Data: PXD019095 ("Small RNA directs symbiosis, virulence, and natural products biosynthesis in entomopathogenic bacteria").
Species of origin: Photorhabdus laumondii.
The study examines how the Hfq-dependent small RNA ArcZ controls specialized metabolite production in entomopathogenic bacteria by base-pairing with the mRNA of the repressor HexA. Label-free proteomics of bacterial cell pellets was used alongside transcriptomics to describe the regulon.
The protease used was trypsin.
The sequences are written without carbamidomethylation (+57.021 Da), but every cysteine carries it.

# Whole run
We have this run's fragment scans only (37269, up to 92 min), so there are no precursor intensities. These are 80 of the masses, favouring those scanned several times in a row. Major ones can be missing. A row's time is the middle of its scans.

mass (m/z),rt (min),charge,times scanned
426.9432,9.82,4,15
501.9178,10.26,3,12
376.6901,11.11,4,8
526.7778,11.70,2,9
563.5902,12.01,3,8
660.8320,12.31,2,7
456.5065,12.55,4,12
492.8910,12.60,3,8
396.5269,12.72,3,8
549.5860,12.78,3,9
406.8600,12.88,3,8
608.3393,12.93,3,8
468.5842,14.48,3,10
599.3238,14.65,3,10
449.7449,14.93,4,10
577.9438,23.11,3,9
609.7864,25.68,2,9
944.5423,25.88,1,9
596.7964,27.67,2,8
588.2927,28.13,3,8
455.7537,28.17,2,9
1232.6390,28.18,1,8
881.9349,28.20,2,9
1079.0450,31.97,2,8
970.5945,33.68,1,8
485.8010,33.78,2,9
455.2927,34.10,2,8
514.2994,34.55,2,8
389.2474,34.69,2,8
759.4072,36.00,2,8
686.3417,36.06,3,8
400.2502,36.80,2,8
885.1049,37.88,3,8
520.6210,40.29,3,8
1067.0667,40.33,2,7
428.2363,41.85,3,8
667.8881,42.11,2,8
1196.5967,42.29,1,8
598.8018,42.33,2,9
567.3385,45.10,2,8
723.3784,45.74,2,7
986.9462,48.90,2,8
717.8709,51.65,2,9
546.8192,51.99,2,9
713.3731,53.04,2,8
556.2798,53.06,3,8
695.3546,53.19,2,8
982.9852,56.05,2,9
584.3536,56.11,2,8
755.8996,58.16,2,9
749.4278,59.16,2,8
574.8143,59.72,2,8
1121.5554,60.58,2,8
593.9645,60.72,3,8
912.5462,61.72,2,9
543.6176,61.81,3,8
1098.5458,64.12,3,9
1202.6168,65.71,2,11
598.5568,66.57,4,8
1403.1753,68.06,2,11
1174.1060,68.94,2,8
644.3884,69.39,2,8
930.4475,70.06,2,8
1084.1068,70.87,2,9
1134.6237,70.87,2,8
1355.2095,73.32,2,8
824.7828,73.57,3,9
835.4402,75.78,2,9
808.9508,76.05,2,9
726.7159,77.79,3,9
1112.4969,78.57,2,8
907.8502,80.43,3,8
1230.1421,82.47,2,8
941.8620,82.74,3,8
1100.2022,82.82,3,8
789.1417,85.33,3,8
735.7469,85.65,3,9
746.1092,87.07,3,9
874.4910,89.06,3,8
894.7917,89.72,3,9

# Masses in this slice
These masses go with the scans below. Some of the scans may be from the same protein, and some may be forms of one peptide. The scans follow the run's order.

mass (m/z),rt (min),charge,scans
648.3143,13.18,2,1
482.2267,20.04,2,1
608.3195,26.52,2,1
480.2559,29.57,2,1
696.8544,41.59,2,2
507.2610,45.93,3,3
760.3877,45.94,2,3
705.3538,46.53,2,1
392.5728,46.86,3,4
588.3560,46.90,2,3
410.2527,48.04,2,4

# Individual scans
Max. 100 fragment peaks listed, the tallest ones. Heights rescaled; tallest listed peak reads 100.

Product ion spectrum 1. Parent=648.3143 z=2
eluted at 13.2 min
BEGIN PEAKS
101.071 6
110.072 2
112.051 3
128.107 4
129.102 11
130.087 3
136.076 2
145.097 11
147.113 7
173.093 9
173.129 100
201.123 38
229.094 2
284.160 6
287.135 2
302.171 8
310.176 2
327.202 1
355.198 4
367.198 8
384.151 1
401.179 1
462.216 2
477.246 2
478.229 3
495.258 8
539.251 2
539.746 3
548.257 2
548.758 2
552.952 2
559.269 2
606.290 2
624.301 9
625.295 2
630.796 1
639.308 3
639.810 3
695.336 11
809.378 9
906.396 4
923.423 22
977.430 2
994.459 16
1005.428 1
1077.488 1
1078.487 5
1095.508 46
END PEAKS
Peak labels: 173.129 a2; 1095.508 y10; 201.123 b2; 923.423 y8; 994.459 y9; 695.336 y6; 129.102 y1-H2O; 145.097 internal TA-CO; 173.093 internal TA; 809.378 y7; 624.301 y5; 495.258 y4; 367.198 y3; 302.171 b3; 147.113 y1; 101.071 Imm-Q; 284.160 b3-H2O; 1078.487 y10-NH3; 355.198 b4-H2O; 906.396 y8-NH3; 639.810 prec-H2O++ iso1; 539.746 y10-NH3++; 478.229 y4-NH3; 130.087 y1-NH3; 639.308 prec-H2O++; 539.251 y10-H2O++; 287.135 internal TAN; 625.295 y5 iso1; 310.176 y2; 606.290 y5-H2O; 477.246 y4-H2O; 977.430 y9-NH3; 462.216 y8++; 229.094 internal NN; 548.758 y10++ iso1; 136.076 Imm-Y; 548.257 y10++; 401.179 internal TANN; 1077.488 y10-H2O
Top hit: TVTANNAEQGYK
Match confidence: 99%
Source protein: UPF0325 protein plu0668 (plu0668, Q7N8Q1)

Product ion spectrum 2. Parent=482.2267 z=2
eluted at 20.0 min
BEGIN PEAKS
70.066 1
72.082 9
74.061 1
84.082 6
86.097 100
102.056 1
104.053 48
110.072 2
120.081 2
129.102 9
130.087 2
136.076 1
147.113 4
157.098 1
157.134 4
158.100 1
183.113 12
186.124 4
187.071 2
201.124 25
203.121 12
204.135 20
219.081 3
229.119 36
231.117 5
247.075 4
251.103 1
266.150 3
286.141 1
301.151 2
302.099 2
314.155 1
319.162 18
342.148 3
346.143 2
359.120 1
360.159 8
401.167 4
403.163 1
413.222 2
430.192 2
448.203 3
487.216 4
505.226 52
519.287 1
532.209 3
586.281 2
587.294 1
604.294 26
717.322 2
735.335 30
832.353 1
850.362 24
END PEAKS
Peak labels: 86.097 Imm-L/I; 505.226 y5; 104.053 Imm-M; 229.119 b2; 735.335 y7; 604.294 y6; 201.124 a2; 850.362 y8; 204.135 y2; 319.162 y3; 203.121 internal MV-CO; 129.102 y1-H2O; 72.082 Imm-V; 360.159 b3; 84.082 Imm-K-NH3; 231.117 internal MV; 247.075 internal DM; 147.113 y1; 487.216 y5-H2O; 401.167 internal VGED; 186.124 y2-H2O; 342.148 b3-H2O; 448.203 y4; 219.081 internal DM-CO; 301.151 y3-H2O; 346.143 internal DMV; 430.192 y4-H2O; 586.281 y6-H2O; 187.071 internal GE; 130.087 y1-NH3; 717.322 y7-H2O; 302.099 internal GED; 832.353 y8-H2O; 102.056 Imm-E; 359.120 internal GEDG; 286.141 internal VGE; 587.294 y6-H2O iso1; 157.098 internal VG; 403.163 internal DMVG
Top hit: LDMVGEDGK
Match confidence: 99%
Source protein: Ferritin (ftnA, A0A6L9JW57)

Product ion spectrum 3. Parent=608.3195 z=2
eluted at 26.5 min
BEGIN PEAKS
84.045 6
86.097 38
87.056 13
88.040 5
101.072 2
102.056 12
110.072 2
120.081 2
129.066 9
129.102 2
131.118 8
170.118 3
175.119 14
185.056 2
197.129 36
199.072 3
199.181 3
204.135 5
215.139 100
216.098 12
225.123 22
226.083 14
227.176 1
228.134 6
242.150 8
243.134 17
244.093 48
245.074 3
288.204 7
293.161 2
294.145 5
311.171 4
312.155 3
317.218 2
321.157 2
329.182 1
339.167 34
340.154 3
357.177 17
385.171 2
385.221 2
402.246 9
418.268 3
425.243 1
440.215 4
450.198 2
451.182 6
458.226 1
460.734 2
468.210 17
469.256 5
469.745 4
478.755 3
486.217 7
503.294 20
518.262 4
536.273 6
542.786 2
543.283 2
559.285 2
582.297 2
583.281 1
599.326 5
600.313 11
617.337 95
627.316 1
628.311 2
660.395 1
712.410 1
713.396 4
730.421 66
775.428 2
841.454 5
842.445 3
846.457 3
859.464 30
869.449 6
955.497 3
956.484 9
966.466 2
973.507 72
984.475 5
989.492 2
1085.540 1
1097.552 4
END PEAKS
Peak labels: 215.139 a2; 617.337 y5; 973.507 y8; 730.421 y6; 244.093 internal NE; 86.097 Imm-L/I; 339.167 b3-H2O; 859.464 y7; 225.123 b2-H2O; 503.294 y4; 468.210 b4-H2O; 243.134 b2; 357.177 b3; 175.119 y1; 226.083 internal NE-H2O; 87.056 Imm-N; 102.056 a1; 216.098 internal NT; 600.313 y5-NH3; 402.246 y3; 956.484 y8-NH3; 486.217 b4; 288.204 y2; 228.134 internal IN; 84.045 Imm-E-H2O; 841.454 y7-H2O; 713.396 y6-NH3; 842.445 y7-NH3; 955.497 y8-H2O; 340.154 b3-NH3; 385.221 y3-NH3; 329.182 a3; 458.226 a4; 712.410 y6-H2O
Top hit: EINEINTNLR
Match confidence: 99%
Source protein: UPF0325 protein plu0668 (plu0668, Q7N8Q1)

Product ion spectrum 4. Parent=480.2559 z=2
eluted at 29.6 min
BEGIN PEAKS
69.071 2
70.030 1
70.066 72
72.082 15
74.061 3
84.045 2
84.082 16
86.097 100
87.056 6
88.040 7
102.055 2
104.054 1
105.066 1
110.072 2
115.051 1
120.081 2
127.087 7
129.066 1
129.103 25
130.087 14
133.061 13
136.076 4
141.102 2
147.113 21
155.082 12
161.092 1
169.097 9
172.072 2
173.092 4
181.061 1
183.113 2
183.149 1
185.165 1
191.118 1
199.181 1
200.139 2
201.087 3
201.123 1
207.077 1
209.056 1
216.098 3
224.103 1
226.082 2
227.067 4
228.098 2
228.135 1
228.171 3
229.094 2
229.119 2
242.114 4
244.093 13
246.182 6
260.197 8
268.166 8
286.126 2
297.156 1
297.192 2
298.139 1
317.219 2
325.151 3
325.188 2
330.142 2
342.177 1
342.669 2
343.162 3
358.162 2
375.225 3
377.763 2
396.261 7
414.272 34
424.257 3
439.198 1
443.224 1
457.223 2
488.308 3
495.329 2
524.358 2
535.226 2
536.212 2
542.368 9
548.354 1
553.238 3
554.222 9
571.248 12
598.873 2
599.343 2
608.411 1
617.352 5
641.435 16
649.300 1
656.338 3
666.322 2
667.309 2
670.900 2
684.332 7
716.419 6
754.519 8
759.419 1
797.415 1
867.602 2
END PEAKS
Peak labels: 86.097 Imm-L/I; 129.103 y1-H2O; 147.113 y1; 84.082 Imm-K-NH3; 72.082 Imm-V; 130.087 y1-NH3; 244.093 b2; 260.197 y2; 88.040 a1; 716.419 y6; 617.352 y5; 227.067 b2-NH3; 375.225 y3; 343.162 b3; 216.098 a2; 488.308 y4; 325.151 b3-H2O; 226.082 b2-H2O; 457.223 internal VEID; 358.162 internal EID; 599.343 y5-H2O; 102.055 Imm-E; 84.045 Imm-E-H2O
Top hit: DQVEIDLK
Match confidence: 95%
Source protein: UPF0325 protein plu0668 (plu0668, Q7N8Q1)

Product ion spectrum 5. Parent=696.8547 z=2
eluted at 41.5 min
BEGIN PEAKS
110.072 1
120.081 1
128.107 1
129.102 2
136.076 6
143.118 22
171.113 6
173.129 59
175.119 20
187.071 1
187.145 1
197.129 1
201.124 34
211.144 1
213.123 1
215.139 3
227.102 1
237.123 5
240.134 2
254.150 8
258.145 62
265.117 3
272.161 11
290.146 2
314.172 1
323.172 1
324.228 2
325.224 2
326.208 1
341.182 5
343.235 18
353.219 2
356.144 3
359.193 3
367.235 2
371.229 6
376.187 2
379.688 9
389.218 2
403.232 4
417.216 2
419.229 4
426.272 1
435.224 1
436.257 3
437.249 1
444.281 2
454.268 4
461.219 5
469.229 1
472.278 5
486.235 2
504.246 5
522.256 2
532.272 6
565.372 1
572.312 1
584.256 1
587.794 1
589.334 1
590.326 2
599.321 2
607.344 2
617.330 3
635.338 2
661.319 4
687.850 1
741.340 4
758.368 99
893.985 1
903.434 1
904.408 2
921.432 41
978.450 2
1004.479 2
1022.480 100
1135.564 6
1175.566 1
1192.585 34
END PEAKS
Peak labels: 1022.480 y8; 758.368 y6; 258.145 b3; 173.129 a2; 921.432 y7; 201.124 b2; 1192.585 y10; 143.118 internal LG-CO; 175.119 y1; 343.235 a4; 272.161 internal GIT; 379.688 y6++; 254.150 internal GIT-H2O; 136.076 Imm-Y; 532.272 y4; 371.229 b4; 1135.564 y9; 171.113 internal LG; 237.123 internal TY-CO; 472.278 b5; 461.219 y7++; 454.268 b5-H2O; 741.340 y6-NH3; 403.232 y3; 661.319 y5; 215.139 internal IT; 617.330 b6-H2O; 356.144 internal PEE; 265.117 internal TY; 353.219 b4-H2O; 240.134 b3-H2O; 444.281 a5; 607.344 a6; 904.408 y7-NH3; 290.146 y2; 635.338 b6; 197.129 internal IT-H2O; 687.850 prec-H2O++; 587.794 y10-H2O++; 584.256 internal PEEID; 435.224 internal GITY; 227.102 internal PE; 469.229 internal PEEI; 187.145 internal IT-CO; 1175.566 y10-NH3
Top hit: SLGITYPEEIDR
Match confidence: 99%
Source protein: UPF0325 protein plu0668 (plu0668, Q7N8Q1)

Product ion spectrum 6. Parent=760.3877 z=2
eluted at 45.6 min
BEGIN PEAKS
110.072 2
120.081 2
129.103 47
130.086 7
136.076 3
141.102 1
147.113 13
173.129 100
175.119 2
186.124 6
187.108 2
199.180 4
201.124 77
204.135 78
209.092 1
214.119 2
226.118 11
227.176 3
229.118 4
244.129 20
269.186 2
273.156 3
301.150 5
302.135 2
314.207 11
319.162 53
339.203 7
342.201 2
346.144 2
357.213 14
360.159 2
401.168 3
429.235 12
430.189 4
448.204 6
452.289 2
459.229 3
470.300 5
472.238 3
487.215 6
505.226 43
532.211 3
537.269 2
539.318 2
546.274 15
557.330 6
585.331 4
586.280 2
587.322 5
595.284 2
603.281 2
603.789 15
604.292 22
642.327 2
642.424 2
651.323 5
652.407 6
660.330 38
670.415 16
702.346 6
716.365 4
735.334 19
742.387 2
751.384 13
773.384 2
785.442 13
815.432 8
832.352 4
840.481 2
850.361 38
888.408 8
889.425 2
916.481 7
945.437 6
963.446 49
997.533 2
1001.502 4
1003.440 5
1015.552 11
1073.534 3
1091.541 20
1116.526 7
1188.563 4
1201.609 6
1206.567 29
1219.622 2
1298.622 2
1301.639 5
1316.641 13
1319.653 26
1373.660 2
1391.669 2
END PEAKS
Compared with scan 2, the neutral mass is about 556.32 Da heavier. The peaks in common include that scan's y1, y2, y3, y4, y5, y6, y7 and y8. Shifted by that mass: that scan's b2 to 785.442 (b7 here), b3 to 916.481 (b8 here).
Peak labels: 173.129 a2; 204.135 y2; 201.124 b2; 319.162 y3; 963.446 y9; 129.103 y1-H2O; 505.226 y5; 660.330 y12++; 850.361 y8; 1206.567 y11; 1319.653 y12; 604.292 y6; 1091.541 y10; 244.129 internal DK; 735.334 y7; 670.415 b6; 546.274 y10++; 603.789 y11++; 357.213 internal LDK; 785.442 b7; 751.384 prec-H2O++; 147.113 y1; 1316.641 b12; 429.235 b4; 314.207 b3; 1015.552 b9; 916.481 b8; 130.086 y1-NH3; 1201.609 b11; 945.437 y9-H2O; 487.215 y5-H2O; 186.124 y2-H2O; 652.407 b6-H2O; 448.204 y4; 557.330 b5; 470.300 internal ILDK; 651.323 y12-H2O++; 301.150 y3-H2O; 1301.639 y12-H2O; 229.118 internal LD; 832.352 y8-H2O; 1188.563 y11-H2O; 430.189 y4-H2O; 199.180 internal IL-CO; 472.238 internal DKLD; 1073.534 y10-H2O; 227.176 internal IL; 401.168 internal VGED; 459.229 internal LDMV; 187.108 y2-NH3; 537.269 y10-H2O++; 360.159 internal LDM; 586.280 y6-H2O; 539.318 b5-H2O; 346.144 internal DMV; 302.135 y3-NH3; 642.424 a6; 1298.622 b12-H2O; 1373.660 b13; 997.533 b9-H2O; 342.201 internal ILD
Top hit: SILDKLDMVGEDGK
Match confidence: 99%
Source protein: Ferritin (ftnA, A0A6L9JW57)

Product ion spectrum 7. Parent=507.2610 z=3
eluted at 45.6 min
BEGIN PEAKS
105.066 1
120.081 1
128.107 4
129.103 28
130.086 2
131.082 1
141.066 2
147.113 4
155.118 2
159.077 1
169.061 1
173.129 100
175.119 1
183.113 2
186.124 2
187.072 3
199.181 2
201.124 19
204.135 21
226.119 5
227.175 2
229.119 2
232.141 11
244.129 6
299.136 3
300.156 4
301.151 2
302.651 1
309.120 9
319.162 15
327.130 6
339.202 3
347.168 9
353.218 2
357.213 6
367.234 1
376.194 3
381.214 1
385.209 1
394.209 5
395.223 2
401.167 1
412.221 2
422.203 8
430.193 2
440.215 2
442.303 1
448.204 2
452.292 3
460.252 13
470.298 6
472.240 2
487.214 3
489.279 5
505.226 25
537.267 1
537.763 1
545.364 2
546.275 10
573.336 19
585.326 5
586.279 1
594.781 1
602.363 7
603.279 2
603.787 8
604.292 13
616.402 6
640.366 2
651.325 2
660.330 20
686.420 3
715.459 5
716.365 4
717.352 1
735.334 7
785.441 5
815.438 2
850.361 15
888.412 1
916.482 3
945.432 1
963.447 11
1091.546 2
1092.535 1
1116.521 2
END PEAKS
The same neutral mass as scan 6, in a different charge state and at about the same time. The peaks in common include scan 6's y6, y7, y8, y9, y10, y10++, y11++ and y12++.
Peak labels: 173.129 a2; 129.103 y1-H2O; 505.226 y5; 204.135 y2; 660.330 y12++; 201.124 b2; 850.361 y8; 319.162 y3; 604.292 y6; 963.447 y9; 546.275 y10++; 603.787 y11++; 735.334 y7; 244.129 internal DK; 470.298 internal ILDK; 357.213 internal LDK; 785.441 b7; 147.113 y1; 187.072 internal GE; 487.214 y5-H2O; 916.482 b8; 651.325 y12-H2O++; 199.181 internal IL-CO; 229.119 internal LD; 448.204 y4; 186.124 y2-H2O; 183.113 b2-H2O; 301.151 y3-H2O; 472.240 internal DKLD; 1091.546 y10; 130.086 y1-NH3; 227.175 internal IL; 430.193 y4-H2O; 594.781 y11-H2O++; 537.763 y10-NH3++; 159.077 internal GE-CO; 945.432 y9-H2O; 401.167 internal VGED; 169.061 internal GE-H2O; 1092.535 y10 iso1; 586.279 y6-H2O; 537.267 y10-H2O++; 302.651 y6++
Top hit: SILDKLDMVGEDGK
Match confidence: 99%
Source protein: Ferritin (ftnA, A0A6L9JW57)

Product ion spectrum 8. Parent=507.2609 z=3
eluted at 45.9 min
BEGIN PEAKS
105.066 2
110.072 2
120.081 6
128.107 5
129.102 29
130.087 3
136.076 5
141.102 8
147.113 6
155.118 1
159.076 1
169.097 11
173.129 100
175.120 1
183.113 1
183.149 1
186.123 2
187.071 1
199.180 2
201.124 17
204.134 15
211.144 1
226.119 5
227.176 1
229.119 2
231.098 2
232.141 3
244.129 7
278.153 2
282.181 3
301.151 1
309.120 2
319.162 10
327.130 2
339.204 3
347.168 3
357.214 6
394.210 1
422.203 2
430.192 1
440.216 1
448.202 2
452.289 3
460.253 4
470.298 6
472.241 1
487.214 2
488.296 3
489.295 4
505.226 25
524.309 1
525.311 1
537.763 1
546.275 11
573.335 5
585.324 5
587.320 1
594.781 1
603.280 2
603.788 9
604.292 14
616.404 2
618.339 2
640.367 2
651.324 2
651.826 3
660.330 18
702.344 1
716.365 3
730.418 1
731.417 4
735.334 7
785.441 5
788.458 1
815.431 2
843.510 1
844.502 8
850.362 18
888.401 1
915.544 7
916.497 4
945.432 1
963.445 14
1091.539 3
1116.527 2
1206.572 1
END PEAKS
The same neutral mass as scan 6, in a different charge state and at about the same time. The peaks in common include scan 6's y7, y8, y9, y10, y10++, y11, y11++ and y12++.
Peak labels: 173.129 a2; 129.102 y1-H2O; 505.226 y5; 850.362 y8; 660.330 y12++; 201.124 b2; 204.134 y2; 963.445 y9; 604.292 y6; 546.275 y10++; 319.162 y3; 603.788 y11++; 735.334 y7; 244.129 internal DK; 357.214 internal LDK; 147.113 y1; 470.298 internal ILDK; 785.441 b7; 130.087 y1-NH3; 651.826 y12-H2O++ iso1; 1091.539 y10; 651.324 y12-H2O++; 229.119 internal LD; 186.123 y2-H2O; 448.202 y4; 199.180 internal IL-CO; 487.214 y5-H2O; 187.071 internal GE; 472.241 internal DKLD; 430.192 y4-H2O; 1206.572 y11; 227.176 internal IL; 183.113 b2-H2O; 159.076 internal GE-CO; 594.781 y11-H2O++; 301.151 y3-H2O; 945.432 y9-H2O; 537.763 y10-NH3++
Top hit: SILDKLDMVGEDGK
Match confidence: 99%
Source protein: Ferritin (ftnA, A0A6L9JW57)

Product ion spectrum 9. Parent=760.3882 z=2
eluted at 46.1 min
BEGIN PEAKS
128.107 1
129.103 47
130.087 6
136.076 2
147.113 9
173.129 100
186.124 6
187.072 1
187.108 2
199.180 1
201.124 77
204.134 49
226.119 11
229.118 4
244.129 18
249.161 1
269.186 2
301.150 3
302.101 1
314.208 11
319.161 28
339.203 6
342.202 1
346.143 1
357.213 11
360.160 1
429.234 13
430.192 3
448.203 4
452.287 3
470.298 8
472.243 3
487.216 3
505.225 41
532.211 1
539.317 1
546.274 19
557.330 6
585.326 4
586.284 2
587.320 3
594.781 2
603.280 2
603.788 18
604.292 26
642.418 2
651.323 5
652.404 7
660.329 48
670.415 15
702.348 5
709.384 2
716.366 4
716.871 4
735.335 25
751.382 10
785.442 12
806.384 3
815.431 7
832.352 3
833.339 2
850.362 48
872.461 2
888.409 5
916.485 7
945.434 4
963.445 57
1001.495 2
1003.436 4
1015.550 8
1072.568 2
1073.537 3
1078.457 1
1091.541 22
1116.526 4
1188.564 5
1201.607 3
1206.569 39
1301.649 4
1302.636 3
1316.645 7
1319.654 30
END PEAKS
The same neutral mass as scan 7, in a different charge state. Shared peaks include that scan's y6, y7, y8, y9, y10, y10++, y11++ and y12++.
Peak labels: 173.129 a2; 201.124 b2; 963.445 y9; 204.134 y2; 850.362 y8; 660.329 y12++; 129.103 y1-H2O; 505.225 y5; 1206.569 y11; 1319.654 y12; 319.161 y3; 604.292 y6; 735.335 y7; 1091.541 y10; 546.274 y10++; 603.788 y11++; 244.129 internal DK; 670.415 b6; 429.234 b4; 785.442 b7; 357.213 internal LDK; 314.208 b3; 751.382 prec-H2O++; 147.113 y1; 1015.550 b9; 470.298 internal ILDK; 916.485 b8; 1316.645 b12; 652.404 b6-H2O; 186.124 y2-H2O; 130.087 y1-NH3; 557.330 b5; 651.323 y12-H2O++; 1188.564 y11-H2O; 716.871 y13++; 448.203 y4; 1301.649 y12-H2O; 229.118 internal LD; 945.434 y9-H2O; 301.150 y3-H2O; 487.216 y5-H2O; 1302.636 y12-NH3; 430.192 y4-H2O; 832.352 y8-H2O; 472.243 internal DKLD; 1201.607 b11; 1073.537 y10-H2O; 586.284 y6-H2O; 1072.568 b10; 642.418 a6; 833.339 y8-NH3; 187.108 y2-NH3; 594.781 y11-H2O++; 302.101 internal GED; 187.072 internal GE; 539.317 b5-H2O; 342.202 internal ILD; 346.143 internal DMV; 360.160 internal LDM
Top hit: SILDKLDMVGEDGK
Match confidence: 99%
Source protein: Ferritin (ftnA, A0A6L9JW57)

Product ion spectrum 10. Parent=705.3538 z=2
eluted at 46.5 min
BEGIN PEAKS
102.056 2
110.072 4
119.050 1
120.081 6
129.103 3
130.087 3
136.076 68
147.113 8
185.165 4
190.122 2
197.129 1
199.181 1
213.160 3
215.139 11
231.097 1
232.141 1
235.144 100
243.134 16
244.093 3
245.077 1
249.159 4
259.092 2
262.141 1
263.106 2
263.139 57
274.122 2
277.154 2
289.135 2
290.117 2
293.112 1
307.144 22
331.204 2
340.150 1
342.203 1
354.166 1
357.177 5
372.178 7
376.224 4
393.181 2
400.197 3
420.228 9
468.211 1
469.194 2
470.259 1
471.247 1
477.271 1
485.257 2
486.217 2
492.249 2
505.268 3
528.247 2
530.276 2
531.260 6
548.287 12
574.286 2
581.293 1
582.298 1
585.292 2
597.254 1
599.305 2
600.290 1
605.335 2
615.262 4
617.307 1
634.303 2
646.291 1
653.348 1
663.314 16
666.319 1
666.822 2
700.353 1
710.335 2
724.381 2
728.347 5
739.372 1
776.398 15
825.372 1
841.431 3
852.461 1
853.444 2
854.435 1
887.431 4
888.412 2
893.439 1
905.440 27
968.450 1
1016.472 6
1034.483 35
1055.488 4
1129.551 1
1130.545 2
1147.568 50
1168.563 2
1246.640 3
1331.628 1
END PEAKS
Peak labels: 235.144 a2; 136.076 Imm-Y; 263.139 b2; 1147.568 y9; 1034.483 y8; 905.440 y7; 307.144 y2; 663.314 y5; 243.134 internal IE; 776.398 y6; 548.287 y4; 215.139 internal IE-CO; 420.228 y3; 147.113 y1; 372.178 internal IEE; 1016.472 y8-H2O; 531.260 y4-NH3; 357.177 internal LDQ; 185.165 internal VI-CO; 376.224 b3; 887.431 y7-H2O; 129.103 y1-H2O; 130.087 y1-NH3; 1246.640 y10; 244.093 internal DQ; 505.268 b4; 213.160 internal VI; 486.217 internal ELDQ; 289.135 y2-H2O; 259.092 internal EE; 634.303 b5; 888.412 y7-NH3; 530.276 y4-H2O; 102.056 Imm-E; 485.257 internal IEEL; 1130.545 y9-NH3; 274.122 internal IC; 574.286 y9++; 290.117 y2-NH3; 354.166 internal IEE-H2O; 231.097 internal EE-CO; 1129.551 y9-H2O; 646.291 y5-NH3; 342.203 internal VIE; 471.247 internal VIEE; 470.259 internal LDQI; 477.271 a4
Top hit: YVIEELDQICK
Match confidence: 99%
Source protein: UPF0325 protein plu0668 (plu0668, Q7N8Q1)

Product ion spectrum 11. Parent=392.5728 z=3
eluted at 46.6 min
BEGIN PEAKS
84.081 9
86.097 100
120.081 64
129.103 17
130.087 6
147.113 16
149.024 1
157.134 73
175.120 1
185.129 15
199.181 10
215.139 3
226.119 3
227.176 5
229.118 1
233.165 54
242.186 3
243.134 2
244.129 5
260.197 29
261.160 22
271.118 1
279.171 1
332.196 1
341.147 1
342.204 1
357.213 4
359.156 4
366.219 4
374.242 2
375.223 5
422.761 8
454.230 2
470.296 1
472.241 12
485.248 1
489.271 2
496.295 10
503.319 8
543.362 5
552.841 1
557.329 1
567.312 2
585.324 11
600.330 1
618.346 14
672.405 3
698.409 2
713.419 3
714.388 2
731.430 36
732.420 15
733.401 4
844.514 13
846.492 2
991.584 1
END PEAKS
Peak labels: 86.097 Imm-L/I; 157.134 a2; 120.081 Imm-F; 233.165 internal LF-CO; 731.430 y6; 260.197 y2; 261.160 internal LF; 129.103 y1-H2O; 147.113 y1; 185.129 b2; 618.346 y5; 844.514 y7; 472.241 internal LDKD; 496.295 y8++; 199.181 internal LL-CO; 84.081 Imm-K-NH3; 503.319 y4; 422.761 y7++; 130.087 y1-NH3; 375.223 y3; 244.129 internal DK; 227.176 internal LL; 359.156 internal DKD; 366.219 y6++; 357.213 y3-H2O; 242.186 y2-H2O; 713.419 y6-H2O; 374.242 internal LFL; 489.271 internal FLLD; 991.584 y8; 552.841 y9++; 229.118 internal LD; 342.204 internal LLD; 600.330 y5-H2O; 332.196 b3; 470.296 internal LLDK
Top hit: ALFLLDKDLK
Match confidence: 99%
Source protein: Ferritin (ftnA, A0A6L9JW57)

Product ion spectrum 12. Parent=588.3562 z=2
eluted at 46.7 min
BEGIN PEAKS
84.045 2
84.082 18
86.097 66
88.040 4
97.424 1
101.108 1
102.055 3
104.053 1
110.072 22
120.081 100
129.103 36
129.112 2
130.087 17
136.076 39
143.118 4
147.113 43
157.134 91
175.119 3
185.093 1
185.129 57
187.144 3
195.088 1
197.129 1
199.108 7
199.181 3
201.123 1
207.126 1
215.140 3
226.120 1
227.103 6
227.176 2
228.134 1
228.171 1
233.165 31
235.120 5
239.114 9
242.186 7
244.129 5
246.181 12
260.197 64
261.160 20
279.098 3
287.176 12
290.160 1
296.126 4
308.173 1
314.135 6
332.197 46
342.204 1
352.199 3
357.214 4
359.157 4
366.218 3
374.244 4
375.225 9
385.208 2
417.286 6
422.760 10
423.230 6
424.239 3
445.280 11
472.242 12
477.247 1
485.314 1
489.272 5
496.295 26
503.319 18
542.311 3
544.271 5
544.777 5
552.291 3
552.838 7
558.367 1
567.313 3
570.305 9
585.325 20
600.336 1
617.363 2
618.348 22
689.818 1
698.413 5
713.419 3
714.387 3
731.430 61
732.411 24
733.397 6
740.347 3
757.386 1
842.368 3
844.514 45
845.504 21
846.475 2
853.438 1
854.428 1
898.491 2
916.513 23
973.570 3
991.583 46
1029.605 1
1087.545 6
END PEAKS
Same neutral mass as scan 11, in a different charge state and at about the same time. Recurring here: that scan's y5, y6, y6++, y7, y7++, y8, y8++ and y9++.
Peak labels: 120.081 Imm-F; 157.134 a2; 86.097 Imm-L/I; 260.197 y2; 731.430 y6; 185.129 b2; 332.197 b3; 991.583 y8; 844.514 y7; 147.113 y1; 129.103 y1-H2O; 233.165 internal LF-CO; 496.295 y8++; 916.513 b8; 618.348 y5; 845.504 y7 iso1; 261.160 internal LF; 503.319 y4; 84.082 Imm-K-NH3; 130.087 y1-NH3; 472.242 internal LDKD; 445.280 b4; 422.760 y7++; 375.225 y3; 552.838 y9++; 242.186 y2-H2O; 417.286 a4; 244.129 internal DK; 489.272 internal FLLD; 374.244 internal LFL; 88.040 Imm-D; 357.214 y3-H2O; 359.157 internal DKD; 713.419 y6-H2O; 973.570 y8-H2O; 199.181 internal LL-CO; 366.218 y6++; 227.176 internal LL; 485.314 y4-H2O; 600.336 y5-H2O; 342.204 internal LLD; 558.367 b5; 1029.605 b9; 101.108 Imm-K
Top hit: ALFLLDKDLK
Match confidence: 99%
Source protein: Ferritin (ftnA, A0A6L9JW57)

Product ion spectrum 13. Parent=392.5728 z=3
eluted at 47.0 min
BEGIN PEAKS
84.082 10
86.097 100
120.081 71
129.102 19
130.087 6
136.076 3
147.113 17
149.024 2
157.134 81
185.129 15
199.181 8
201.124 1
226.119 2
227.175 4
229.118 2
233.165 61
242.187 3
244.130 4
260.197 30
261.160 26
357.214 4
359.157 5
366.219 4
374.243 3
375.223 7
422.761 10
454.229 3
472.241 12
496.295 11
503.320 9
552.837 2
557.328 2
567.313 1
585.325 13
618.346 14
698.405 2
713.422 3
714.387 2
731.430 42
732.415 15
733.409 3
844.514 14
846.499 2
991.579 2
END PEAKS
Same precursor as scan 11 and at about the same time. Recurring here: scan 11's y5, y6, y6++, y7, y7++, y8, y8++ and y9++.
Peak labels: 86.097 Imm-L/I; 157.134 a2; 120.081 Imm-F; 233.165 internal LF-CO; 731.430 y6; 260.197 y2; 261.160 internal LF; 129.102 y1-H2O; 147.113 y1; 185.129 b2; 618.346 y5; 844.514 y7; 472.241 internal LDKD; 496.295 y8++; 422.761 y7++; 84.082 Imm-K-NH3; 503.320 y4; 199.181 internal LL-CO; 375.223 y3; 130.087 y1-NH3; 359.157 internal DKD; 244.130 internal DK; 357.214 y3-H2O; 366.219 y6++; 227.175 internal LL; 374.243 internal LFL; 713.422 y6-H2O; 242.187 y2-H2O; 229.118 internal LD; 552.837 y9++; 991.579 y8; 201.124 internal LD-CO
Top hit: ALFLLDKDLK
Match confidence: 99%
Source protein: Ferritin (ftnA, A0A6L9JW57)

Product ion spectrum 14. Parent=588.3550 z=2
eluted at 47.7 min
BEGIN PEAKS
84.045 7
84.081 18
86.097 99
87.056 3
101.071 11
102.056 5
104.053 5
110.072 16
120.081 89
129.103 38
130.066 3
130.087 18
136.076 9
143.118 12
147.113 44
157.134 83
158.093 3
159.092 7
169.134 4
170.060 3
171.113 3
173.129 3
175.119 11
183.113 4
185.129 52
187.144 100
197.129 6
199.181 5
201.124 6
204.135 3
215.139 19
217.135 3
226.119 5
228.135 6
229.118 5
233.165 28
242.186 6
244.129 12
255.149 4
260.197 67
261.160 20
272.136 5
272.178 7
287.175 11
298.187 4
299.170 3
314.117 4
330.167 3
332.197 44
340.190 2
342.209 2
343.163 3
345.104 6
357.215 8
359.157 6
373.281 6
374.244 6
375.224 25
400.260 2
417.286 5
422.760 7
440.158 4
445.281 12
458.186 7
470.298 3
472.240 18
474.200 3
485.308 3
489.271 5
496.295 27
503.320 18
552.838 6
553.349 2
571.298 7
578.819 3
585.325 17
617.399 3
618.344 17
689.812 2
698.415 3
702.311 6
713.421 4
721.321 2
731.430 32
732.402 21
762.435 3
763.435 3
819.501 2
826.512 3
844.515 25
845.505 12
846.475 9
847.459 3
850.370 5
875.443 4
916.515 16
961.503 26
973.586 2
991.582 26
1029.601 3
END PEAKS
The same neutral mass as scan 11, in a different charge state. Shared peaks include that scan's y4, y5, y6, y7, y7++, y8, y8++ and y9++.
Peak labels: 86.097 Imm-L/I; 120.081 Imm-F; 157.134 a2; 260.197 y2; 185.129 b2; 147.113 y1; 332.197 b3; 129.103 y1-H2O; 731.430 y6; 233.165 internal LF-CO; 496.295 y8++; 991.582 y8; 375.224 y3; 844.515 y7; 261.160 internal LF; 472.240 internal LDKD; 503.320 y4; 130.087 y1-NH3; 84.081 Imm-K-NH3; 618.344 y5; 916.515 b8; 845.505 y7 iso1; 445.281 b4; 244.129 internal DK; 357.215 y3-H2O; 422.760 y7++; 201.124 internal LD-CO; 552.838 y9++; 374.244 internal LFL; 359.157 internal DKD; 242.186 y2-H2O; 489.271 internal FLLD; 229.118 internal LD; 417.286 a4; 713.421 y6-H2O; 470.298 internal LLDK; 1029.601 b9; 826.512 y7-H2O; 485.308 y4-H2O; 553.349 y9++ iso1; 342.209 internal LLD
Top hit: ALFLLDKDLK
Match confidence: 99%
Source protein: Ferritin (ftnA, A0A6L9JW57)

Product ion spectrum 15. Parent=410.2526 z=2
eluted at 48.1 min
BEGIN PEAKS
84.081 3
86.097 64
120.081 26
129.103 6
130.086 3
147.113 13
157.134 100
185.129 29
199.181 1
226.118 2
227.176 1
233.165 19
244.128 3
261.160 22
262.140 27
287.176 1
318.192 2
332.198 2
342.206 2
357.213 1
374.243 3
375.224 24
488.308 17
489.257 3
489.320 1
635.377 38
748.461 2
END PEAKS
Compared with scan 14, the neutral mass is about 356.20 Da lighter. Recurring here: scan 14's b2, b3 and y1. Shifted by that mass, divided by the ion's charge: that scan's y5 to 262.140 (y2 here), y6 to 375.224 (y3 here), y7 to 488.308 (y4 here), y8 to 635.377 (y5 here), y8++ to 318.192 (y5++ here).
Peak labels: 157.134 a2; 86.097 Imm-L/I; 635.377 y5; 185.129 b2; 262.140 y2; 120.081 Imm-F; 375.224 y3; 261.160 internal LF; 233.165 internal LF-CO; 488.308 y4; 147.113 y1; 129.103 y1-H2O; 374.243 internal LFL; 130.086 y1-NH3; 244.128 y2-H2O; 84.081 Imm-K-NH3; 332.198 b3; 748.461 y6; 342.206 internal LLD; 318.192 y5++; 489.320 y4 iso1; 199.181 internal LL-CO; 357.213 y3-H2O; 227.176 internal LL
Top hit: ALFLLDK
Match confidence: 98%
Source protein: Ferritin (ftnA, A0A6L9JW57)

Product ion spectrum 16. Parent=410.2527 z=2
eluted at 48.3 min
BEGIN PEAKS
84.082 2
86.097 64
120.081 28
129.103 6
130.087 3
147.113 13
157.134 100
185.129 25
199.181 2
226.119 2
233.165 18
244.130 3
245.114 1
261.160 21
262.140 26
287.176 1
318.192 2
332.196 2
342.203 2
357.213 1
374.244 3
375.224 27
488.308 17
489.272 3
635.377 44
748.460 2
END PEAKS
Same precursor as scan 15 and at about the same time. Shared peaks include that scan's b3, y1, y2, y3, y4, y5, y5++ and y6.
Peak labels: 157.134 a2; 86.097 Imm-L/I; 635.377 y5; 120.081 Imm-F; 375.224 y3; 262.140 y2; 185.129 b2; 261.160 internal LF; 233.165 internal LF-CO; 488.308 y4; 147.113 y1; 129.103 y1-H2O; 489.272 internal FLLD; 374.244 internal LFL; 130.087 y1-NH3; 244.130 y2-H2O; 748.460 y6; 84.082 Imm-K-NH3; 332.196 b3; 318.192 y5++; 342.203 internal LLD; 245.114 y2-NH3; 357.213 y3-H2O
Top hit: ALFLLDK
Match confidence: 98%
Source protein: Ferritin (ftnA, A0A6L9JW57)

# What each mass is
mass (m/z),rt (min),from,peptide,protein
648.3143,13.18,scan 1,TVTANNAEQGYK,plu0668
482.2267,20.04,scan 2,LDMVGEDGK,ftnA
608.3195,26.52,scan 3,EINEINTNLR,plu0668
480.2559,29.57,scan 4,DQVEIDLK,plu0668
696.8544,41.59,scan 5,SLGITYPEEIDR,plu0668
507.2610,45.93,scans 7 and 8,SILDKLDMVGEDGK,ftnA
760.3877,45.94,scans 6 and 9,SILDKLDMVGEDGK,ftnA
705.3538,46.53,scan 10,YVIEELDQICK,plu0668
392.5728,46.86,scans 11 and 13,ALFLLDKDLK,ftnA
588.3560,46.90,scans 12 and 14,ALFLLDKDLK,ftnA
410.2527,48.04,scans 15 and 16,ALFLLDK,ftnA

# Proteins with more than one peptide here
- Scans 1, 3, 4, 5 and 10: 5 peptides of UPF0325 protein plu0668 (plu0668, Q7N8Q1). These scans cover residues 7-18, 56-88 and 90-97 of its 128 residues.
- Scans 2, 6, 7, 8, 9, 11, 12, 13, 14, 15 and 16: 4 peptides of Ferritin (ftnA, A0A6L9JW57). These scans cover residues 136-159 of its 167 residues.